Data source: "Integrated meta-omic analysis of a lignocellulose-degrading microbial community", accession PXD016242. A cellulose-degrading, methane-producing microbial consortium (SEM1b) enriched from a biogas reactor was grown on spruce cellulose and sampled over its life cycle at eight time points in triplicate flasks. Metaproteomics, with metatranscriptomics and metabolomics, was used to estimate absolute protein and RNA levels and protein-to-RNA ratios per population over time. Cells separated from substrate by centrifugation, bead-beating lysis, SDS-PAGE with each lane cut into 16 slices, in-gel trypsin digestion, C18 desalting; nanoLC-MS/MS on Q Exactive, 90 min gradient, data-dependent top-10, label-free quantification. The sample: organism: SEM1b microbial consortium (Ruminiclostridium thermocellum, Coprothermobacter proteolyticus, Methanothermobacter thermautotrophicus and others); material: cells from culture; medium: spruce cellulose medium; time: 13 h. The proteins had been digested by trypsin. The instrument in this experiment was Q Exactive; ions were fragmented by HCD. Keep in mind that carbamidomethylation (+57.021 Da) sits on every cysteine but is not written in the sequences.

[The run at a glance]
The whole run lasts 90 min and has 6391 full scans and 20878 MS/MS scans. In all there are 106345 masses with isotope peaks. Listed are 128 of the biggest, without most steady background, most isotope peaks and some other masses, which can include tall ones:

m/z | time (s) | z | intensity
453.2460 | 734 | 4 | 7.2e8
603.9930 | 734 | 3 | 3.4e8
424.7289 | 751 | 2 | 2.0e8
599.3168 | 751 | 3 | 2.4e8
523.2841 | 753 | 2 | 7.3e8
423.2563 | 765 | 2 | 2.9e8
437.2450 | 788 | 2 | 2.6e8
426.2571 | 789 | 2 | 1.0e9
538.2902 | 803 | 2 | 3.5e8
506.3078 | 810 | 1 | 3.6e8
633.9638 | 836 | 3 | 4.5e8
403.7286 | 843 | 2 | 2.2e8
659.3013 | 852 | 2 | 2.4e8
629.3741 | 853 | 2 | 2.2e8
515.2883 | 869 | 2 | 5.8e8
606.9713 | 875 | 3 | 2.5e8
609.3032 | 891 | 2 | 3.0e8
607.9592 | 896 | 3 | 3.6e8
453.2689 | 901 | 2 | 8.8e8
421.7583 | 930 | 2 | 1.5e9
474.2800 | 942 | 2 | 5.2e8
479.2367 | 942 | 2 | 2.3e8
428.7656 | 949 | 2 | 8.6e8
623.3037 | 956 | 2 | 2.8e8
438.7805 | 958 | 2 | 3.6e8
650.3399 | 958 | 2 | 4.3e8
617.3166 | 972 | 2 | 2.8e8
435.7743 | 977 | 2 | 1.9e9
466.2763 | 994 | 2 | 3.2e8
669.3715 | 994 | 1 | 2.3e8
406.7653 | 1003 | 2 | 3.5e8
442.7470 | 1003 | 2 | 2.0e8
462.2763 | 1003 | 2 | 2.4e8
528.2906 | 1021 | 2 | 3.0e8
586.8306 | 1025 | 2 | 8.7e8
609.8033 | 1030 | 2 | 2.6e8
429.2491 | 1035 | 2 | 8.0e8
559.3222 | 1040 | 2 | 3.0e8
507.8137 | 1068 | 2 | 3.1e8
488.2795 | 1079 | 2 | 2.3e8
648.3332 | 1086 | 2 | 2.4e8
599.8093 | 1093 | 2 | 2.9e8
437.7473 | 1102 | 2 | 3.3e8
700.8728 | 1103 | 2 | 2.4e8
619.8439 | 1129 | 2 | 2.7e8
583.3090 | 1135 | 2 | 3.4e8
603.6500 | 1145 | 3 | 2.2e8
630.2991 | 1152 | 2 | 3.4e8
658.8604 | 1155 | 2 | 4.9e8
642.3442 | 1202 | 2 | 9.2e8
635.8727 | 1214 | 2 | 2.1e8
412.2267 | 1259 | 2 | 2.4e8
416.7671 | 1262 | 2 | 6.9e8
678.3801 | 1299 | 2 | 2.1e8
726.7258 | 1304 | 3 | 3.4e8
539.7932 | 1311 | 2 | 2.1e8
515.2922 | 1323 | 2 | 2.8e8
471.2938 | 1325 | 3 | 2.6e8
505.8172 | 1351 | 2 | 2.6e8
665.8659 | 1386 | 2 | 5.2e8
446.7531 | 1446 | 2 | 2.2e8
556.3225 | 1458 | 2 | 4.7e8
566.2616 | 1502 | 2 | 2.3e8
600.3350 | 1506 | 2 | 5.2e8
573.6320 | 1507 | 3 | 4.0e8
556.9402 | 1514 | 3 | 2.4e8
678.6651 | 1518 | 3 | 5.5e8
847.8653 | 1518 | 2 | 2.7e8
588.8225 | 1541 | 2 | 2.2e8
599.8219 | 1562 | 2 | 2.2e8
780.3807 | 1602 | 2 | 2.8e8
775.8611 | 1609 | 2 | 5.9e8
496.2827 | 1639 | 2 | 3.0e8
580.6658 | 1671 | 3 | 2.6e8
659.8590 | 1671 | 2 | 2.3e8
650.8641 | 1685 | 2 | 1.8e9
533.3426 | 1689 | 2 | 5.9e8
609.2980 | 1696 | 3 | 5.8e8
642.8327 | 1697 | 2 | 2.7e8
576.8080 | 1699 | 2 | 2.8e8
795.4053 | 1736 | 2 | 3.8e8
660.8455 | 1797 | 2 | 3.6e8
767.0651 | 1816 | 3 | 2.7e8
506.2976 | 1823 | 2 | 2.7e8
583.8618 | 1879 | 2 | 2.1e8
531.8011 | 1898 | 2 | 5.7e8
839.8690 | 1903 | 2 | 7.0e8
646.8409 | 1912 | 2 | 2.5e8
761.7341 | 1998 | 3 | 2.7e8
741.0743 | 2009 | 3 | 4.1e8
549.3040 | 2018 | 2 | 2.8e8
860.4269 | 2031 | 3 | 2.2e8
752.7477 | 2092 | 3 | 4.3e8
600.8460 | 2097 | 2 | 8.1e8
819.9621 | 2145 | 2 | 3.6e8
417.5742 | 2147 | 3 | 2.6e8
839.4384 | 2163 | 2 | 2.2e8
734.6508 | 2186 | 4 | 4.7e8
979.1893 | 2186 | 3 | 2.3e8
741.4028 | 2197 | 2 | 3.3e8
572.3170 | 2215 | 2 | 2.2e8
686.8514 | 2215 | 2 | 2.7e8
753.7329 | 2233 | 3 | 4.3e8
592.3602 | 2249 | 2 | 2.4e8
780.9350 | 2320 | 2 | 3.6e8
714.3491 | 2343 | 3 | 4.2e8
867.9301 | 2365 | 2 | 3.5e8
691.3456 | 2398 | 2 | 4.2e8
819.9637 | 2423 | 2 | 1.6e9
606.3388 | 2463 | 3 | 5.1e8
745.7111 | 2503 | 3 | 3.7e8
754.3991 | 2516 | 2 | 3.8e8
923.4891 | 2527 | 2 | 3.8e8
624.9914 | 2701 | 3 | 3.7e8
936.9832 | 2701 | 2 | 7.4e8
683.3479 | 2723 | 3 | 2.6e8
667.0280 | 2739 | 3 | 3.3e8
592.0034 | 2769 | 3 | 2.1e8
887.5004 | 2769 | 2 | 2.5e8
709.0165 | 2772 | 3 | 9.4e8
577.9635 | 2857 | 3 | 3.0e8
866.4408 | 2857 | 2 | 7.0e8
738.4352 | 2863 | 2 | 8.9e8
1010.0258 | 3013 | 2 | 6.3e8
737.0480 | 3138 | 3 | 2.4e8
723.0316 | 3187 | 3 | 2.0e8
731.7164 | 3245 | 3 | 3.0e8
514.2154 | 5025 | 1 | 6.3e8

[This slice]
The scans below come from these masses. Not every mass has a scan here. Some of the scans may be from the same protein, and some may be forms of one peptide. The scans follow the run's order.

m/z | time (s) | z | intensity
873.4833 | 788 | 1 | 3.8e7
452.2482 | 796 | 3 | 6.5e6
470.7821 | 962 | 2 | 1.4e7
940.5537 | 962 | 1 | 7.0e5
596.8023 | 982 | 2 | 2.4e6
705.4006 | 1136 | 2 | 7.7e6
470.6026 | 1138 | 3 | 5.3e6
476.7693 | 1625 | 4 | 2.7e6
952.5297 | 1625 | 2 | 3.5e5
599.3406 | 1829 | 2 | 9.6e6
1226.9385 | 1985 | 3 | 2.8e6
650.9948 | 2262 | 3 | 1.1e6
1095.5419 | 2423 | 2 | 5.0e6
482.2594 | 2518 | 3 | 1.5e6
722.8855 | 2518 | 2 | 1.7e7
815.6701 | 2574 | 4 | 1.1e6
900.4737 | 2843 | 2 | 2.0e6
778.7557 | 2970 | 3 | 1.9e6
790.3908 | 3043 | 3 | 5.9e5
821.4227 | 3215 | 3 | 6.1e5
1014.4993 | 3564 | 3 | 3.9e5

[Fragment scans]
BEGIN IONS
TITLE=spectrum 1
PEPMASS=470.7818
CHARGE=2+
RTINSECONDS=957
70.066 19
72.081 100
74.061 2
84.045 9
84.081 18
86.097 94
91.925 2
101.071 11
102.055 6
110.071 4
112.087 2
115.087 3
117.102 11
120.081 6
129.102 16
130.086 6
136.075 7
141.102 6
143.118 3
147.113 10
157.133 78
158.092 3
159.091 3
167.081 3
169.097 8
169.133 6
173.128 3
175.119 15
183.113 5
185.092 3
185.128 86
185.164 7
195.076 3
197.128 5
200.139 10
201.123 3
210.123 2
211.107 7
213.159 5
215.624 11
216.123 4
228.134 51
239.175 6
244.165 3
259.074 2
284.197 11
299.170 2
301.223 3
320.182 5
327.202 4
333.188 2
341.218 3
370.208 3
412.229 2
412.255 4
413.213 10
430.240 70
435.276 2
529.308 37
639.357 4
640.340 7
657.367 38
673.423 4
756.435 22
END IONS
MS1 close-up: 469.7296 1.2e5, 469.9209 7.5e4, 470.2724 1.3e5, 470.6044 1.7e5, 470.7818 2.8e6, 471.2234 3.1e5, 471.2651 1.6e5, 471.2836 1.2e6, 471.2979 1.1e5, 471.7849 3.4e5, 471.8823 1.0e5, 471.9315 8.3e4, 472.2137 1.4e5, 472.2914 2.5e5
Peak assignments: 70.066 immonium P | 72.081 immonium V | 84.045 immonium Q-NH3 | 86.097 immonium L/I | 101.071 immonium Q | 112.087 immonium R-NH3 | 157.133 a2 | 158.092 y1-NH3 | 167.081 int. PS-H2O | 169.133 int. VP-CO | 175.119 y1 | 185.092 int. PS | 185.128 b2 | 185.164 int. LV-CO | 197.128 int. VP | 200.139 int. VQ-CO | 213.159 int. LV | 215.624 y4++ | 216.123 y4++ 13C | 228.134 int. VQ | 284.197 b3 | 320.182 y6-H2O++ | 327.202 int. VQV | 333.188 y3 | 341.218 int. LVQ | 370.208 y7-NH3++ | 412.229 y4-H2O | 412.255 b4 | 413.213 y4-NH3 | 430.240 y4 | 529.308 y5 | 639.357 y6-H2O | 640.340 y6-NH3 | 657.367 y6 | 756.435 y7
Peptide call: ALVQVPSAR
Probability correct: 99%
Alternative assignments: none
Source protein: Methyl-coenzyme M reductase I subunit beta (mcrB, O27236, Methanothermobacter thermautotrophicus)

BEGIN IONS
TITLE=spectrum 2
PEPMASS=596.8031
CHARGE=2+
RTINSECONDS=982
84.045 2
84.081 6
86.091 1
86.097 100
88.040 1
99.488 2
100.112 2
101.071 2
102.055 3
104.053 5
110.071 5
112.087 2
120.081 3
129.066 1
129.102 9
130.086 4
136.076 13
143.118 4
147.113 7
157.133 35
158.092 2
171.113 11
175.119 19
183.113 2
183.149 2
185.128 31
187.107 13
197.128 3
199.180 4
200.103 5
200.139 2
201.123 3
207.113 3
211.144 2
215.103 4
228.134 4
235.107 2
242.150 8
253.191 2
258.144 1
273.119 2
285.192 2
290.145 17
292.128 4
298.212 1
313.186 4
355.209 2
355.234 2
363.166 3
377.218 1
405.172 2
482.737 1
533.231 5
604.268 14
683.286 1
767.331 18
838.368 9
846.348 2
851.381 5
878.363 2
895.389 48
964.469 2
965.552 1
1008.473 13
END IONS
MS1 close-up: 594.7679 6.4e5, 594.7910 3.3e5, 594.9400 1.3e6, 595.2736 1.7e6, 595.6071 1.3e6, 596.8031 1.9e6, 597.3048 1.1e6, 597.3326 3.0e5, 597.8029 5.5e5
Peak assignments: 84.045 immonium Q-NH3 | 86.097 immonium L/I | 88.040 immonium D | 101.071 immonium Q | 112.087 immonium R-NH3 | 129.066 int. GA | 136.076 immonium Y | 143.118 int. IG-CO | 157.133 a2 | 158.092 y1-NH3 | 171.113 int. IG | 175.119 y1 | 185.128 b2 | 200.103 int. AQ | 207.113 int. AY-CO | 235.107 int. AY | 242.150 int. IGA | 273.119 y2-NH3 | 290.145 y2 | 292.128 int. GAY | 298.212 b3 | 355.234 b4 | 363.166 int. YAQ | 405.172 y3 | 533.231 y4 | 604.268 y5 | 767.331 y6 | 838.368 y7 | 878.363 y8-NH3 | 895.389 y8 | 1008.473 y9
Peptide call: ALIGAYAQDDR
Probability correct: 99%
Alternative assignments: none
Source protein: M18 family aminopeptidase (lap, B5Y7J5, Coprothermobacter proteolyticus)

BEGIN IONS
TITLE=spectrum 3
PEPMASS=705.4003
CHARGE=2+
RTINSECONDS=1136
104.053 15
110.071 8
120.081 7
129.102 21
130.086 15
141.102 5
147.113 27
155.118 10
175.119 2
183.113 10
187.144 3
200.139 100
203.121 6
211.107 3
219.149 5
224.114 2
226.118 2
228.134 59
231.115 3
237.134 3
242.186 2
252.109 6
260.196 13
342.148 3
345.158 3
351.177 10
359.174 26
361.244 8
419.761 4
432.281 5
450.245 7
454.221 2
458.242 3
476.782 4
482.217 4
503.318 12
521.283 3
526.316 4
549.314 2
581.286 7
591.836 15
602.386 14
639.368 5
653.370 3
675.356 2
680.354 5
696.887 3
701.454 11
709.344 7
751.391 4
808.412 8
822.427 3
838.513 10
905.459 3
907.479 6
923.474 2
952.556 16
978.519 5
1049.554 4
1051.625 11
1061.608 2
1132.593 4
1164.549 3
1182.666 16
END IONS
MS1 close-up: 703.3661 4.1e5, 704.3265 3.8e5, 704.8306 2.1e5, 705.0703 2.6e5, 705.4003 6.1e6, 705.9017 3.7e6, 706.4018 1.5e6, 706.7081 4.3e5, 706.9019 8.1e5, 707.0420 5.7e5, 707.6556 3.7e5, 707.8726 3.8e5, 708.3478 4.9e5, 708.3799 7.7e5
Peak assignments: 104.053 immonium M | 110.071 immonium H | 129.102 y1-H2O | 130.086 y1-NH3 | 147.113 y1 | 200.139 a2 | 203.121 int. MV-CO | 211.107 b2-NH3 | 224.114 int. NH-CO | 228.134 b2 | 231.115 int. MV | 237.134 int. HV | 242.186 y2-H2O | 252.109 int. NH | 260.196 y2 | 342.148 b3-NH3 | 345.158 int. MVN | 351.177 int. VNH | 359.174 b3 | 361.244 y3 | 419.761 y8++ | 432.281 y4 | 450.245 int. VNHV | 458.242 b4 | 476.782 y9++ | 482.217 int. MVNH | 503.318 y5 | 526.316 y10++ | 591.836 y11++ | 602.386 y6 | 639.368 y12-H2O++ | 696.887 prec-NH3++ | 701.454 y7 | 709.344 b6 | 808.412 b7 | 838.513 y8 | 907.479 b8 | 952.556 y9 | 978.519 b9 | 1049.554 b10 | 1051.625 y10 | 1132.593 b11-H2O | 1182.666 y11
Peptide call: NIMVNHVVAATLK
Probability correct: 99%
Alternative assignments: none
Source protein: Methyl-coenzyme M reductase I subunit beta (mcrB, O27236, Methanothermobacter thermautotrophicus)

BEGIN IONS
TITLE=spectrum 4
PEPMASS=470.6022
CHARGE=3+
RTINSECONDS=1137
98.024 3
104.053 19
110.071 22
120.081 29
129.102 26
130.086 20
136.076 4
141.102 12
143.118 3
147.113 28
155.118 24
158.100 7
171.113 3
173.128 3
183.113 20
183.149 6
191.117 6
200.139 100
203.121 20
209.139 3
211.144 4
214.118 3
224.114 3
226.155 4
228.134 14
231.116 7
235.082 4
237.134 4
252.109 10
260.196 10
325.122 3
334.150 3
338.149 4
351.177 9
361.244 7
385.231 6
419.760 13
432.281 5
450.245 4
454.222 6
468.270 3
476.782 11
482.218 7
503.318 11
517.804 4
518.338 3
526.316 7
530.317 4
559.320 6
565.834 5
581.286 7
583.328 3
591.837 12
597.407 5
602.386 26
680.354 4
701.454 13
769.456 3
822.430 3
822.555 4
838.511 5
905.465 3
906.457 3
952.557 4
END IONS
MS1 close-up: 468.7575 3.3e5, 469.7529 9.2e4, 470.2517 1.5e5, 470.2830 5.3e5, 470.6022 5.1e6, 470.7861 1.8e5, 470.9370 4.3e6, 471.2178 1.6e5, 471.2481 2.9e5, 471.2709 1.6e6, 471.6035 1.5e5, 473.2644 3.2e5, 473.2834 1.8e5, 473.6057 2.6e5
Same neutral mass as scan 3, at another charge and at about the same time. Recurring here: that scan's y6, y7, y8, y8++, y9, y9++, y10++ and y11++.
Peak assignments: 104.053 immonium M | 110.071 immonium H | 129.102 y1-H2O | 130.086 y1-NH3 | 143.118 int. VA-CO | 147.113 y1 | 171.113 int. VA | 200.139 a2 | 203.121 int. MV-CO | 209.139 int. HV-CO | 214.118 int. VN | 224.114 int. NH-CO | 228.134 b2 | 231.116 int. MV | 237.134 int. HV | 252.109 int. NH | 260.196 y2 | 351.177 int. VNH | 361.244 y3 | 419.760 y8++ | 432.281 y4 | 450.245 int. VNHV | 468.270 y9-NH3++ | 476.782 y9++ | 482.218 int. MVNH | 503.318 y5 | 517.804 y10-NH3++ | 526.316 y10++ | 583.328 y11-NH3++ | 591.837 y11++ | 602.386 y6 | 701.454 y7 | 838.511 y8 | 952.557 y9
Peptide call: NIMVNHVVAATLK
Probability correct: 99%
Alternative assignments: none
Source protein: Methyl-coenzyme M reductase I subunit beta (mcrB, O27236, Methanothermobacter thermautotrophicus)

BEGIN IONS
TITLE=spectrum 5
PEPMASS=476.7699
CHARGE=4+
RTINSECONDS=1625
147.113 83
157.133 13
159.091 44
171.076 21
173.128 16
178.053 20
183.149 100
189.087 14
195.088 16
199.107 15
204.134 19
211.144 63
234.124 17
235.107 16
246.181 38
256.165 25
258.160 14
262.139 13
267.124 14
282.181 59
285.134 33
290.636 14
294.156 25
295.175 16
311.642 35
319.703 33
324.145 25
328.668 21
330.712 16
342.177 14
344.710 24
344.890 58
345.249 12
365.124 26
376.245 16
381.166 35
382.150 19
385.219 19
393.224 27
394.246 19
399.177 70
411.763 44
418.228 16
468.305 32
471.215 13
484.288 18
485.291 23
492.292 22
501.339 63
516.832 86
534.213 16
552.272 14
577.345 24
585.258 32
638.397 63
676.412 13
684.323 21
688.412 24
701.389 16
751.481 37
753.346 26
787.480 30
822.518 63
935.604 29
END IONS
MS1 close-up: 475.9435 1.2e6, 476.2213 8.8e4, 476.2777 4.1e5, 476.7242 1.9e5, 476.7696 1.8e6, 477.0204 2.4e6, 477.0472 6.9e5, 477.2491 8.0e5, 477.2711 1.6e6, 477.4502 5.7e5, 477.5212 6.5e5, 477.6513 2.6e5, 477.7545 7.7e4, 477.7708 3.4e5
Peak assignments: 147.113 y1 | 159.091 immonium W | 171.076 int. ST-H2O | 173.128 y3++ | 183.149 int. PL-CO | 189.087 int. ST | 195.088 int. HG | 199.107 int. TP | 211.144 int. PL | 234.124 a2 | 246.181 y2 | 256.165 int. GVV | 282.181 int. PLA | 285.134 int. FH | 294.156 int. HGV | 319.703 y6++ | 324.145 int. HW | 344.890 y10+++ | 345.249 y3 | 376.245 y7++ | 381.166 b3-H2O | 382.150 b3-NH3 | 393.224 int. HGVV | 399.177 b3 | 411.763 y8++ | 468.305 y9++ | 471.215 int. FHW | 501.339 y5 | 516.832 y10++ | 585.258 b4 | 638.397 y6 | 684.323 b5 | 751.481 y7 | 753.346 b6-H2O | 822.518 y8 | 935.604 y9
Peptide call: NFHWVSTPLALHGVVVK
Probability correct: 99%
Alternative assignments: none
Source protein: M18 family aminopeptidase (lap, B5Y7J5, Coprothermobacter proteolyticus)

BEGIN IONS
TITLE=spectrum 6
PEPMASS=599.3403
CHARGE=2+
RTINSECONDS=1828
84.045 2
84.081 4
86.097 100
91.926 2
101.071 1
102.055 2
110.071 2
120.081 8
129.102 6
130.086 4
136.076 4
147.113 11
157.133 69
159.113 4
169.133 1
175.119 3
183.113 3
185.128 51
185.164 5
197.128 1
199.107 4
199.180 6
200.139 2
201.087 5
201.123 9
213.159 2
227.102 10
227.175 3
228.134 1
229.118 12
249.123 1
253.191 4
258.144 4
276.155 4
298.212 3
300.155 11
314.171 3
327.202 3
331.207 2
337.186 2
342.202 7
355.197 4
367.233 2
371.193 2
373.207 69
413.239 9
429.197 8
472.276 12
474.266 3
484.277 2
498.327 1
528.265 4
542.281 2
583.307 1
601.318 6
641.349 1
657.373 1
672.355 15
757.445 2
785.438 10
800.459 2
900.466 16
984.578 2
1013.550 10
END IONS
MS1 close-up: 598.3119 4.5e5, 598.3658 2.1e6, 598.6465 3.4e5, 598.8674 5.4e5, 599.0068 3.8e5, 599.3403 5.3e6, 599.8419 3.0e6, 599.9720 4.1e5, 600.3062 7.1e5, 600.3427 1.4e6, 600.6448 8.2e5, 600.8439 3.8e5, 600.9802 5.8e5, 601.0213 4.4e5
Peak assignments: 84.045 immonium E-H2O | 84.081 immonium K-NH3 | 86.097 immonium L/I | 102.055 immonium E | 129.102 y1-H2O | 130.086 y1-NH3 | 147.113 y1 | 157.133 a2 | 169.133 int. VP-CO | 185.128 b2 | 197.128 int. VP | 199.107 int. PE-CO | 199.180 int. LL-CO | 201.087 int. AE | 201.123 int. LD-CO | 227.102 int. PE | 227.175 int. LL | 229.118 int. LD | 258.144 y2-H2O | 276.155 y2 | 298.212 b3 | 300.155 int. DLA | 314.171 int. LAE | 342.202 int. LLD | 355.197 y3-H2O | 373.207 y3 | 413.239 b4 | 429.197 int. DLAE | 472.276 y4 | 583.307 y5-H2O | 601.318 y5 | 672.355 y6 | 785.438 y7 | 900.466 y8 | 1013.550 y9
Peptide call: ALLDLAEVPEK
Probability correct: 99%
Alternative assignments: none
Source protein: M18 family aminopeptidase (lap, B5Y7J5, Coprothermobacter proteolyticus)

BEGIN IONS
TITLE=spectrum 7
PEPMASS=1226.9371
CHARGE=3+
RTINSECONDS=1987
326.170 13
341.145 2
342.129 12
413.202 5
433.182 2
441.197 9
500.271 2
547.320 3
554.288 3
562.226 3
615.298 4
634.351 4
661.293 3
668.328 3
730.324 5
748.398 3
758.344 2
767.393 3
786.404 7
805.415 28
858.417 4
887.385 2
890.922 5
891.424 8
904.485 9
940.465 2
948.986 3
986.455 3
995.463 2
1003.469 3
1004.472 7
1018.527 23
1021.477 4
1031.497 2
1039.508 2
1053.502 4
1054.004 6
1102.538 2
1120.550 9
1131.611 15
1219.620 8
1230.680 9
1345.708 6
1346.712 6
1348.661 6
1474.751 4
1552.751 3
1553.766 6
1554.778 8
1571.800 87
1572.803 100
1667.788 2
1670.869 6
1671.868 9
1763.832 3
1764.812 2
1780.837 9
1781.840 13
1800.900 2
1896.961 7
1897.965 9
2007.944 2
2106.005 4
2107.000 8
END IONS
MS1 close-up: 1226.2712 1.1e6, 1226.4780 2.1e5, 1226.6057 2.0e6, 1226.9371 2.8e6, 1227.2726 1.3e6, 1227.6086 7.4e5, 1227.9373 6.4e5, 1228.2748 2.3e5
Peak assignments: 326.170 int. PEV | 341.145 int. NPE | 342.129 int. PED | 441.197 int. VPED | 500.271 b4 | 547.320 y5 | 615.298 b5 | 634.351 y6 | 668.328 int. PEDVIN | 730.324 b6 | 748.398 y7 | 786.404 y15++ | 805.415 y8 | 858.417 b7 | 890.922 b16++ | 891.424 b16++ 13C | 904.485 y9 | 940.465 y18-NH3++ | 948.986 y18++ | 995.463 b18-NH3++ | 1003.469 b8-H2O | 1004.472 b8-H2O 13C | 1018.527 y10 | 1021.477 b8 | 1053.502 b19++ | 1054.004 b19++ 13C | 1102.538 b9-H2O | 1120.550 b9 | 1131.611 y11 | 1219.620 b10 | 1230.680 y12 | 1345.708 y13 | 1346.712 y13 13C | 1348.661 b11 | 1474.751 y14 | 1552.751 b13 | 1553.766 b13 13C | 1554.778 y15-NH3 | 1571.800 y15 | 1572.803 y15 13C | 1670.869 y16 | 1671.868 y16 13C | 1780.837 b16 | 1781.840 b16 13C | 1896.961 y18 | 1897.965 y18 13C | 2106.005 b19 | 2107.000 b19 13C
Peptide call: IEKEDDKYVVEGFGGNPEVPEDVINVGNSGTTLR isolated at M+2
Probability correct: 95%
Alternative assignments: IEKEDDKYVVEGFGGN[+0.9840]PEVPEDVINVGNSGTTLR isolated at M+1 (5%)
Source protein: 3-phosphoshikimate 1-carboxyvinyltransferase (aroA, A3DK03, Acetivibrio thermocellus)

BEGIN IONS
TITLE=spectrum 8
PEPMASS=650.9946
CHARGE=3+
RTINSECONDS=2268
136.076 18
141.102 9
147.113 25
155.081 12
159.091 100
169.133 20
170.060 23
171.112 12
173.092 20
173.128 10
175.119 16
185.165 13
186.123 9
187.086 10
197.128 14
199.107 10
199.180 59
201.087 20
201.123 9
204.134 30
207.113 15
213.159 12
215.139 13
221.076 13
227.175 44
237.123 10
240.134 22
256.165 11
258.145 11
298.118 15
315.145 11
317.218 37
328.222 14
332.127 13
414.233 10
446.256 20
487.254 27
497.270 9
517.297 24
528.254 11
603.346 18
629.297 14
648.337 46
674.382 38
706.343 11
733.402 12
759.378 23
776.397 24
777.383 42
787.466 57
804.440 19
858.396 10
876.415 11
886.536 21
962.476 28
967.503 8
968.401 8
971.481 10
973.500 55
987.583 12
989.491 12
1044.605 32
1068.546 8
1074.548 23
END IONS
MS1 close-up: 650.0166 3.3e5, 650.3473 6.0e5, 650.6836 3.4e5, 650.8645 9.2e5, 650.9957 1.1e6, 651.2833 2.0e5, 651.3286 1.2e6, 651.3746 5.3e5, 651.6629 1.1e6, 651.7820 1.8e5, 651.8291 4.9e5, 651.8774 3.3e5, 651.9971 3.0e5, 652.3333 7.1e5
Peak assignments: 147.113 y1 | 159.091 immonium W | 173.092 a2 | 186.123 y2-H2O | 201.087 b2 | 204.134 y2 | 317.218 y3 | 332.127 int. MAE | 414.233 int. KEGV | 446.256 y4 | 517.297 y5 | 648.337 y6 | 776.397 y7 | 858.396 b8-H2O | 876.415 b8 | 962.476 y8 | 971.481 b9-H2O | 989.491 b9
Peptide call: EAFDKEGVIWQMAELGK
Probability correct: 99%
Alternative assignments: none
Source protein: M18 family aminopeptidase (lap, B5Y7J5, Coprothermobacter proteolyticus)
Probable second peptide in the scan: GTVGTVIASLVER [z=2] - 175.119 y1 | 258.145 b3 | 603.346 y5 | 674.382 y6 | 787.466 y7 | 886.536 y8 | 987.583 y9 | 1044.605 y10

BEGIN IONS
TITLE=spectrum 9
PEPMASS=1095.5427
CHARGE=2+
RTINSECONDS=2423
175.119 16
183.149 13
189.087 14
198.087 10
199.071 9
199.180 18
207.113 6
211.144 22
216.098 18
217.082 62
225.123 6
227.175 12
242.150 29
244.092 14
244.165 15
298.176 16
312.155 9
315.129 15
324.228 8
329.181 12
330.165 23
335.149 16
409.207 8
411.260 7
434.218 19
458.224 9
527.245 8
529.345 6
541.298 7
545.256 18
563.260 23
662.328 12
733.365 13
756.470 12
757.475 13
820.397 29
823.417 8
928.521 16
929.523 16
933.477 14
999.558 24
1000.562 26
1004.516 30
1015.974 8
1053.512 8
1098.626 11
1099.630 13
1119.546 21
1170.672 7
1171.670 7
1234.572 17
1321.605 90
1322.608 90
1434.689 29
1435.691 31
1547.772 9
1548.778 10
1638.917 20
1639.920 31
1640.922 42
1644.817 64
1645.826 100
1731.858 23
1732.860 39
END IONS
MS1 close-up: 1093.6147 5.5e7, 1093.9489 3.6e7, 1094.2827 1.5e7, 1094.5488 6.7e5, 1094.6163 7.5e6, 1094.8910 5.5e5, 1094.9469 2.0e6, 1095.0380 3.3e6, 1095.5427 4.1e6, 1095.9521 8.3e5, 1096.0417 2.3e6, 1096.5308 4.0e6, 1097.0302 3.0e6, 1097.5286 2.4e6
Peak assignments: 175.119 y1 | 183.149 int. PL-CO | 189.087 a2 | 198.087 int. QS-H2O | 199.071 b2-H2O | 199.180 int. LI-CO | 211.144 int. PL | 216.098 int. QS | 217.082 b2 | 227.175 int. LI | 242.150 int. IQ | 298.176 int. SPL | 312.155 b3-H2O | 324.228 int. PLI | 329.181 int. IQS | 330.165 b3 | 335.149 y2 | 411.260 int. SPLI | 434.218 y3 | 458.224 b4 | 527.245 b5-H2O | 545.256 b5 | 563.260 y4 | 662.328 y5 | 733.365 y6 | 820.397 y7 | 933.477 y8 | 1004.516 y9 | 1053.512 b10-NH3 | 1119.546 y10 | 1234.572 y11 | 1321.605 y12 | 1322.608 y12 13C | 1434.689 y13 | 1435.691 y13 13C | 1547.772 y14 | 1548.778 y14 13C | 1644.817 y15 | 1645.826 y15 13C | 1731.858 y16 | 1732.860 y16 13C
Peptide call: SEIQSPLISDDALSAVEVCR isolated at M+1
Probability correct: 99%
Alternative assignments: none
Source protein: 3-phosphoshikimate 1-carboxyvinyltransferase (aroA, A3DK03, Acetivibrio thermocellus)

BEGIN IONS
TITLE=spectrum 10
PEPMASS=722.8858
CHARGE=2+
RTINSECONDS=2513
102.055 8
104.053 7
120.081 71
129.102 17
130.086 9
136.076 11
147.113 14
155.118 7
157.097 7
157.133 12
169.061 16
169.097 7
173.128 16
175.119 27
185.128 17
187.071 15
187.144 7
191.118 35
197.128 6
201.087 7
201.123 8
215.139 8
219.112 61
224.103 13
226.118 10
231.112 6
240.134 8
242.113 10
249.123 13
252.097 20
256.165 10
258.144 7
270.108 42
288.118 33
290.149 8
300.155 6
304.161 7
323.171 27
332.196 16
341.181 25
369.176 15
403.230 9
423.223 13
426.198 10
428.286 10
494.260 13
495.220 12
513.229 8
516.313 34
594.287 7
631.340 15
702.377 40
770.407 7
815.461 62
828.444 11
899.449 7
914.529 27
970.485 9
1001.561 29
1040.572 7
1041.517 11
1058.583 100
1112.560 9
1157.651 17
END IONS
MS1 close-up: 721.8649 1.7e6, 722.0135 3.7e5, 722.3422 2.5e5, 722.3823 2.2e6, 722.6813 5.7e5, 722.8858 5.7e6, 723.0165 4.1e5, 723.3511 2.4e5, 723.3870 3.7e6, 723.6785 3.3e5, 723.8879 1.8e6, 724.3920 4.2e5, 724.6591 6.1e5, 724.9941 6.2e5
Peak assignments: 102.055 a1 | 129.102 int. VG-CO | 157.097 int. VG | 157.133 int. IA-CO | 169.061 b2-H2O | 173.128 int. TV-CO | 175.119 y1 | 185.128 int. IA | 187.071 b2 | 201.123 int. TV | 240.134 int. GTV-H2O | 258.144 int. GTV | 270.108 b3-H2O | 288.118 b3 | 300.155 int. IAD | 304.161 y2 | 369.176 b4-H2O | 403.230 y3 | 426.198 b5-H2O | 513.229 b6-H2O | 516.313 y4 | 631.340 y5 | 702.377 y6 | 815.461 y7 | 914.529 y8 | 1001.561 y9 | 1040.572 y10-H2O | 1058.583 y10 | 1157.651 y11
Peptide call: EGTVGSVIADLVER
Probability correct: 99%
Alternative assignments: none
Source protein: Methyl-coenzyme M reductase I subunit beta (mcrB, O27236, Methanothermobacter thermautotrophicus)

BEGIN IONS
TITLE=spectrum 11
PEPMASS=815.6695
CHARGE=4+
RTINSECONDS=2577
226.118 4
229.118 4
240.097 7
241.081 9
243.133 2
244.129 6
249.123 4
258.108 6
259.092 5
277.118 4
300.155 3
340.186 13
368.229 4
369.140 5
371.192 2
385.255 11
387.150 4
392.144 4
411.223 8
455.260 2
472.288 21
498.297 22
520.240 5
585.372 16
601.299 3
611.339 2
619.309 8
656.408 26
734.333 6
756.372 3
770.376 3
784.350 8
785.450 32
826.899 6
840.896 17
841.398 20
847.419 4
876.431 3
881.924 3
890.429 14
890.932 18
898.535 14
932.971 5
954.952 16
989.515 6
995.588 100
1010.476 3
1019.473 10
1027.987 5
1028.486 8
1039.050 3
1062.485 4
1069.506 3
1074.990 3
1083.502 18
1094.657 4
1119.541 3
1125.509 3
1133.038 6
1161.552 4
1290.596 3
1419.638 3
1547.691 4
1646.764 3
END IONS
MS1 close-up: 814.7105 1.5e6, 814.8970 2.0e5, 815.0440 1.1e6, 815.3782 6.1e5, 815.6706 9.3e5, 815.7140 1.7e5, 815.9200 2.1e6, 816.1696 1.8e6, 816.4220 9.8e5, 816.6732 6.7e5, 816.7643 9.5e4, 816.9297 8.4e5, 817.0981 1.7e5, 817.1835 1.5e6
Peak assignments: 229.118 int. DL | 240.097 int. EQ-H2O | 241.081 int. EE-H2O | 243.133 int. LE | 244.129 int. DK | 249.123 a2 | 258.108 int. EQ | 259.092 int. EE | 277.118 b2 | 340.186 int. PLE | 368.229 y3-NH3 | 369.140 int. EEQ-H2O | 385.255 y3 | 387.150 int. EEQ | 392.144 b3 | 411.223 int. PLEA | 455.260 y4-NH3 | 472.288 y4 | 498.297 y9++ | 520.240 b4 | 585.372 y5 | 601.299 b5-H2O | 611.339 int. PLEALS | 619.309 b5 | 656.408 y6 | 734.333 b6 | 784.350 b13++ | 785.450 y7 | 840.896 b14++ | 841.398 b14++ 13C | 847.419 b7 | 881.924 b15-NH3++ | 890.429 b15++ | 890.932 b15++ 13C | 898.535 y8 | 954.952 b16++ | 995.588 y9 | 1010.476 b8 | 1019.473 b17++ | 1074.990 b18-NH3++ | 1083.502 b18++ | 1094.657 y10 | 1125.509 b9 | 1133.038 b19++
Peptide call: FEDKVDLYDDRGNLVEEQVPLEALSPLR
Probability correct: 99%
Alternative assignments: none
Source protein: Methyl-coenzyme M reductase I subunit beta (mcrB, O27236, Methanothermobacter thermautotrophicus)

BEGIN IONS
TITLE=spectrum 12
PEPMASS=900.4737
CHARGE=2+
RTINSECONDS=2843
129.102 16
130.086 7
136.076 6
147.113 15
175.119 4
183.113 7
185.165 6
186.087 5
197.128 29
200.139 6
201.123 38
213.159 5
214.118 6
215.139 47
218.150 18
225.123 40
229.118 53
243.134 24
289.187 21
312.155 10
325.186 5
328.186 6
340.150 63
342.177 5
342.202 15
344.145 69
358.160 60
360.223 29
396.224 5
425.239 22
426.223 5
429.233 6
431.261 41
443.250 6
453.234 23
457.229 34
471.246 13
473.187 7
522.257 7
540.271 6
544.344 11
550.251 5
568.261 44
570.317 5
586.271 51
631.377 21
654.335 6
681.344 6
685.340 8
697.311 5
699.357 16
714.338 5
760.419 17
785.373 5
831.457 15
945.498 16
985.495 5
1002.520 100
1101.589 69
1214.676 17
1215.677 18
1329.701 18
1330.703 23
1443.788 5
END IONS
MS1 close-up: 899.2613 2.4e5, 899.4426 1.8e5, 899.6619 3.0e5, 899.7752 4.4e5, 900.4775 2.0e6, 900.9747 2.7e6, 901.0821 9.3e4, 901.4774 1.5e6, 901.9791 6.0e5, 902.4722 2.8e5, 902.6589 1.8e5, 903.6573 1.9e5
Peak assignments: 129.102 y1-H2O | 130.086 y1-NH3 | 147.113 y1 | 185.165 int. IV-CO | 186.087 int. NA | 200.139 y2-H2O | 201.123 y2-NH3 | 213.159 int. IV | 214.118 int. AAA | 215.139 a2 | 218.150 y2 | 225.123 b2-H2O | 229.118 int. LD | 243.134 b2 | 289.187 y3 | 328.186 int. DIV | 340.150 b3-H2O | 342.177 int. VGNA | 342.202 int. LDL | 344.145 int. DLD | 358.160 b3 | 360.223 y4 | 431.261 y5 | 443.250 a4 | 453.234 b4-H2O | 457.229 int. LDLD | 471.246 b4 | 544.344 y6 | 568.261 b5-H2O | 586.271 b5 | 631.377 y7 | 681.344 b6-H2O | 699.357 b6 | 760.419 y8 | 831.457 y9 | 945.498 y10 | 985.495 y11-NH3 | 1002.520 y11 | 1101.589 y12 | 1214.676 y13 | 1215.677 y13 13C | 1329.701 y14 | 1330.703 y14 13C
Peptide call: ELDLDIVGNAESIAAAAK
Probability correct: 99%
Alternative assignments: none
Source protein: Methyl-coenzyme M reductase I subunit beta (mcrB, O27236, Methanothermobacter thermautotrophicus)

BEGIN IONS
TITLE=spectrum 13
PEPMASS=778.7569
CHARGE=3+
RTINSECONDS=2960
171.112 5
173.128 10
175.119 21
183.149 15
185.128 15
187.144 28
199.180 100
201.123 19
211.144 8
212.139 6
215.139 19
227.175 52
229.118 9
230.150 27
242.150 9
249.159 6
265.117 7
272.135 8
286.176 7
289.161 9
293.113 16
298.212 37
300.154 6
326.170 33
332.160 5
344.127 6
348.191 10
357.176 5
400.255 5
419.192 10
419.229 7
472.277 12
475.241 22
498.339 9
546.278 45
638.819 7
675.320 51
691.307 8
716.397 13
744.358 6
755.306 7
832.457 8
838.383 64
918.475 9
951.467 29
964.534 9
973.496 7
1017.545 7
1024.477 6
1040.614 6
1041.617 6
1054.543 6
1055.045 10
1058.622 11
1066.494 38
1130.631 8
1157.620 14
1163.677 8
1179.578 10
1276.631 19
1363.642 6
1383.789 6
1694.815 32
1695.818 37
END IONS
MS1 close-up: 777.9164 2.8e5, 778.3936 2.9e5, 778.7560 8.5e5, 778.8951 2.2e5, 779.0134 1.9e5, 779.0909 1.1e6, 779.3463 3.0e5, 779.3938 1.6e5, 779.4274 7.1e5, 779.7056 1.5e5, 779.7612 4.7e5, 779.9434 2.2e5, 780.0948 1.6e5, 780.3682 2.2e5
Peak assignments: 175.119 y1 | 183.149 int. PL-CO | 185.128 int. IA | 187.144 int. LT-CO | 199.180 a2 | 201.123 int. LD-CO | 211.144 int. PL | 212.139 int. TK-H2O | 215.139 int. LT | 227.175 b2 | 229.118 int. LD | 230.150 int. TK | 265.117 int. YE-CO | 272.135 y2-NH3 | 286.176 int. ALT | 289.161 y2 | 293.113 int. YE | 298.212 b3 | 326.170 int. PLD | 332.160 int. PSF | 419.192 int. PSFS | 475.241 y3 | 546.278 y4 | 638.819 y10++ | 675.320 y5 | 838.383 y6 | 951.467 y7 | 1040.614 b10-H2O | 1041.617 b10-H2O 13C | 1054.543 y18++ | 1055.045 y18++ 13C | 1058.622 b10 | 1066.494 y8 | 1179.578 y9 | 1276.631 y10 | 1383.789 b13 | 1694.815 y14 | 1695.818 y14 13C
Peptide call: LIALTKPSFSPLDLYEAWNR
Probability correct: 99%
Alternative assignments: none
Source protein: M18 family aminopeptidase (lap, B5Y7J5, Coprothermobacter proteolyticus)

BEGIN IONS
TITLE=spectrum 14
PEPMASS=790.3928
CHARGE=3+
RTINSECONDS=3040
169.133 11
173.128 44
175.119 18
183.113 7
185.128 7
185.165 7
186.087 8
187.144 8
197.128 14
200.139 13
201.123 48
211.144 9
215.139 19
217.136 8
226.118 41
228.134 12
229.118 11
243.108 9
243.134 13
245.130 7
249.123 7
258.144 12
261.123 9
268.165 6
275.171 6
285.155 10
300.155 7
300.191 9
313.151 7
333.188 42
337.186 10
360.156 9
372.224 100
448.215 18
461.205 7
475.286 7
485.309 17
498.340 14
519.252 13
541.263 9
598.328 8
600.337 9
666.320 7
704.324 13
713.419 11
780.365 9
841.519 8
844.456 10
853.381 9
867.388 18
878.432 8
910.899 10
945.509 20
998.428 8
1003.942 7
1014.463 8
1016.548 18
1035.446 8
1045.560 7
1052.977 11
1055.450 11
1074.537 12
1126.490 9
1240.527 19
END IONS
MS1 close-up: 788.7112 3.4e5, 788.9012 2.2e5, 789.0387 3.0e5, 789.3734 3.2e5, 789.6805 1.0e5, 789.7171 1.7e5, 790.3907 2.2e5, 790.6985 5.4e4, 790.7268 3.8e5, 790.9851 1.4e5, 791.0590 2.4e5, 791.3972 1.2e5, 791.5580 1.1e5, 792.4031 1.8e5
Peak assignments: 243.108 int. GAN | 258.144 y2-NH3 | 261.123 b2 | 275.171 y2 | 313.151 int. PQS | 360.156 int. MLD | 372.224 y3 | 461.205 int. TMLD | 485.309 y4 | 541.263 int. PQSVE | 600.337 y5 | 704.324 b6 | 713.419 y6 | 844.456 y7 | 867.388 b7 | 945.509 y8 | 998.428 b8 | 1016.548 y9 | 1055.450 b9 | 1126.490 b10 | 1240.527 b11
Peptide call: YPQSVEYMGANIATMLDIPQK
Probability correct: 99%
Alternative assignments: none
Source protein: Methyl-coenzyme M reductase I subunit beta (mcrB, O27236, Methanothermobacter thermautotrophicus)

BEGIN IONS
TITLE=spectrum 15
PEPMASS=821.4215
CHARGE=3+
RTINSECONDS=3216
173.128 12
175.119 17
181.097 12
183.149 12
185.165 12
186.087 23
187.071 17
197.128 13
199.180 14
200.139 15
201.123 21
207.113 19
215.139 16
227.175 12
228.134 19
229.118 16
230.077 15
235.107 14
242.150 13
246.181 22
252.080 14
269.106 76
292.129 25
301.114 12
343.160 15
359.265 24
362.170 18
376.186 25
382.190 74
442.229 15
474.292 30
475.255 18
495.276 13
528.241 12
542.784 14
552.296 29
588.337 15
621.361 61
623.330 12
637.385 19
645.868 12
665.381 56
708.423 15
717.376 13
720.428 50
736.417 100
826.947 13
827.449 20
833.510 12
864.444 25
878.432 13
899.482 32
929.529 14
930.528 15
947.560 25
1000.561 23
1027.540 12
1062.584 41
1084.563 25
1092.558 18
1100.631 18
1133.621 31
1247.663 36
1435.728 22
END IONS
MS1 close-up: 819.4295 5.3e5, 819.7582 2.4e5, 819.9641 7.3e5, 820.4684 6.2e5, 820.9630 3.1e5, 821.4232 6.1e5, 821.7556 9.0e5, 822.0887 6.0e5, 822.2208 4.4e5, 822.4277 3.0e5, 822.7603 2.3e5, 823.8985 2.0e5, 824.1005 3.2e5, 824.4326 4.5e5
Peak assignments: 186.087 int. QG | 187.071 int. AD | 199.180 int. LL-CO | 200.139 int. NL-CO | 201.123 int. DL-CO | 207.113 int. AY-CO | 227.175 int. LL | 228.134 int. NL | 229.118 int. DL | 230.077 int. DN | 235.107 int. AY | 242.150 int. GLA | 246.181 y2 | 269.106 b2 | 292.129 int. YQ | 301.114 int. NAD | 343.160 int. DNL | 359.265 y3 | 362.170 int. VFD | 376.186 int. FDL | 382.190 b3 | 442.229 int. DNLV | 474.292 y4 | 475.255 int. LVFD | 495.276 b4 | 542.784 b10++ | 552.296 b5 | 621.361 y5 | 637.385 a6 | 665.381 b6 | 708.423 a7 | 720.428 y6 | 736.417 b7 | 833.510 y7 | 899.482 b8 | 930.528 y8-NH3 | 947.560 y8 | 1027.540 b9 | 1062.584 y9 | 1084.563 b10 | 1133.621 y10 | 1247.663 y11 | 1435.728 y13
Peptide call: MHLLGLAYQGMNADNLVFDLVK
Probability correct: 99%
Alternative assignments: none
Source protein: Methyl-coenzyme M reductase I subunit beta (mcrB, O27236, Methanothermobacter thermautotrophicus)

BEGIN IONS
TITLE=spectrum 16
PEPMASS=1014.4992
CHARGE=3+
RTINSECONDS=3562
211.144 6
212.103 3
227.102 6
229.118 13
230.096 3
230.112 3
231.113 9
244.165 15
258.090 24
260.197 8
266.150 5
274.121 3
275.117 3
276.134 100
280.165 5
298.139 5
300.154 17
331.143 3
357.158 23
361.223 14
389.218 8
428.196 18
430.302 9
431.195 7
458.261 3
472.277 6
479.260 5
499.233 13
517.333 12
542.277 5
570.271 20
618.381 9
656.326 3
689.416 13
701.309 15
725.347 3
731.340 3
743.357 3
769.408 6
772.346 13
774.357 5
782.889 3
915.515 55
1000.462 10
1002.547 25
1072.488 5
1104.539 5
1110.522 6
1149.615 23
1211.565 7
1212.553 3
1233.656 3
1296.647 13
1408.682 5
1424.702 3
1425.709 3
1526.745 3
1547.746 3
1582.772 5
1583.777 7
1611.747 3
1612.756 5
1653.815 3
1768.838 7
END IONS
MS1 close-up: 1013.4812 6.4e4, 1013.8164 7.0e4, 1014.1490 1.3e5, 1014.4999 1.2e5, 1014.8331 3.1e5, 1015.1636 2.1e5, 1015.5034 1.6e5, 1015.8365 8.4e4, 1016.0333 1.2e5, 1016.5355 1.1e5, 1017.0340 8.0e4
Peak assignments: 211.144 int. IP | 212.103 int. TQ-H2O | 227.102 int. PE | 229.118 int. LD | 230.096 int. PC-CO | 230.112 int. TQ | 258.090 int. PC | 260.197 y2 | 274.121 int. AAM | 276.134 b3 | 298.139 int. PEA | 300.154 int. ALD | 331.143 int. CVA | 357.158 int. PCV | 361.223 a4 | 389.218 b4 | 428.196 int. PCVA | 430.302 y4 | 431.195 int. MALD | 458.261 y9++ | 499.233 int. PCVAA | 517.333 y5 | 570.271 int. PCVAAA | 618.381 y6 | 689.416 y7 | 782.889 y15-H2O++ | 915.515 y9 | 1002.547 y10 | 1104.539 y22-H2O++ | 1149.615 y11 | 1296.647 y12 | 1424.702 y13 | 1425.709 y13 13C | 1582.772 y15 | 1583.777 y15 13C | 1653.815 y16 | 1768.838 y17
Peptide call: GFAIPCVAAAMALDAGTQM[+15.9949]FSPEATSGLIK
Probability correct: 99%
Alternative assignments: none
Source protein: Methyl-coenzyme M reductase I subunit beta (mcrB, O27236, Methanothermobacter thermautotrophicus)

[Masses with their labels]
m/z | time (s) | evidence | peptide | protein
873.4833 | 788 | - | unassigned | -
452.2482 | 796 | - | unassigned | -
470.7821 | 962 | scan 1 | ALVQVPSAR | mcrB
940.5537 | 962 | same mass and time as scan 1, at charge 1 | ALVQVPSAR | mcrB
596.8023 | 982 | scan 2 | ALIGAYAQDDR | lap
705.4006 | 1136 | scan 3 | NIMVNHVVAATLK | mcrB
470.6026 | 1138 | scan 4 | NIMVNHVVAATLK | mcrB
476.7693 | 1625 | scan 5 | NFHWVSTPLALHGVVVK | lap
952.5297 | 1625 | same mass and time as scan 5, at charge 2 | NFHWVSTPLALHGVVVK | lap
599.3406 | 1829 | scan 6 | ALLDLAEVPEK | lap
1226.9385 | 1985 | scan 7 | IEKEDDKYVVEGFGGNPEVPEDVINVGNSGTTLR isolated at M+2 | aroA
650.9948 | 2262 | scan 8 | EAFDKEGVIWQMAELGK | lap
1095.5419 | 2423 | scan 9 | SEIQSPLISDDALSAVEVCR isolated at M+1 | aroA
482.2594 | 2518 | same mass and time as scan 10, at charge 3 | EGTVGSVIADLVER | mcrB
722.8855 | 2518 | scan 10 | EGTVGSVIADLVER | mcrB
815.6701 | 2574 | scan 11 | FEDKVDLYDDRGNLVEEQVPLEALSPLR | mcrB
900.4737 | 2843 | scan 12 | ELDLDIVGNAESIAAAAK | mcrB
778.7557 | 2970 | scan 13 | LIALTKPSFSPLDLYEAWNR | lap
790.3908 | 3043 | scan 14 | YPQSVEYMGANIATMLDIPQK | mcrB
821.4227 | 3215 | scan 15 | MHLLGLAYQGMNADNLVFDLVK | mcrB
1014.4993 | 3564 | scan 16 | GFAIPCVAAAMALDAGTQM[+15.9949]FSPEATSGLIK | mcrB

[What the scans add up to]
- Scans 1, 3, 4, 10, 11, 12, 14, 15 and 16: 8 peptides of Methyl-coenzyme M reductase I subunit beta (mcrB, O27236, Methanothermobacter thermautotrophicus). These scans cover residues 4-31, 73-90, 112-120, 164-184, 194-206, 236-257, 262-275 and 387-416 of its 443 residues.
- Scans 2, 5, 6, 8 and 13: 5 peptides of M18 family aminopeptidase (lap, B5Y7J5, Coprothermobacter proteolyticus). These scans cover residues 129-145, 249-259, 268-278, 310-329 and 388-404 of its 461 residues.
- Scans 7 and 9: 2 peptides of 3-phosphoshikimate 1-carboxyvinyltransferase (aroA, A3DK03, Acetivibrio thermocellus). These scans cover residues 37-56 and 62-95 of its 423 residues.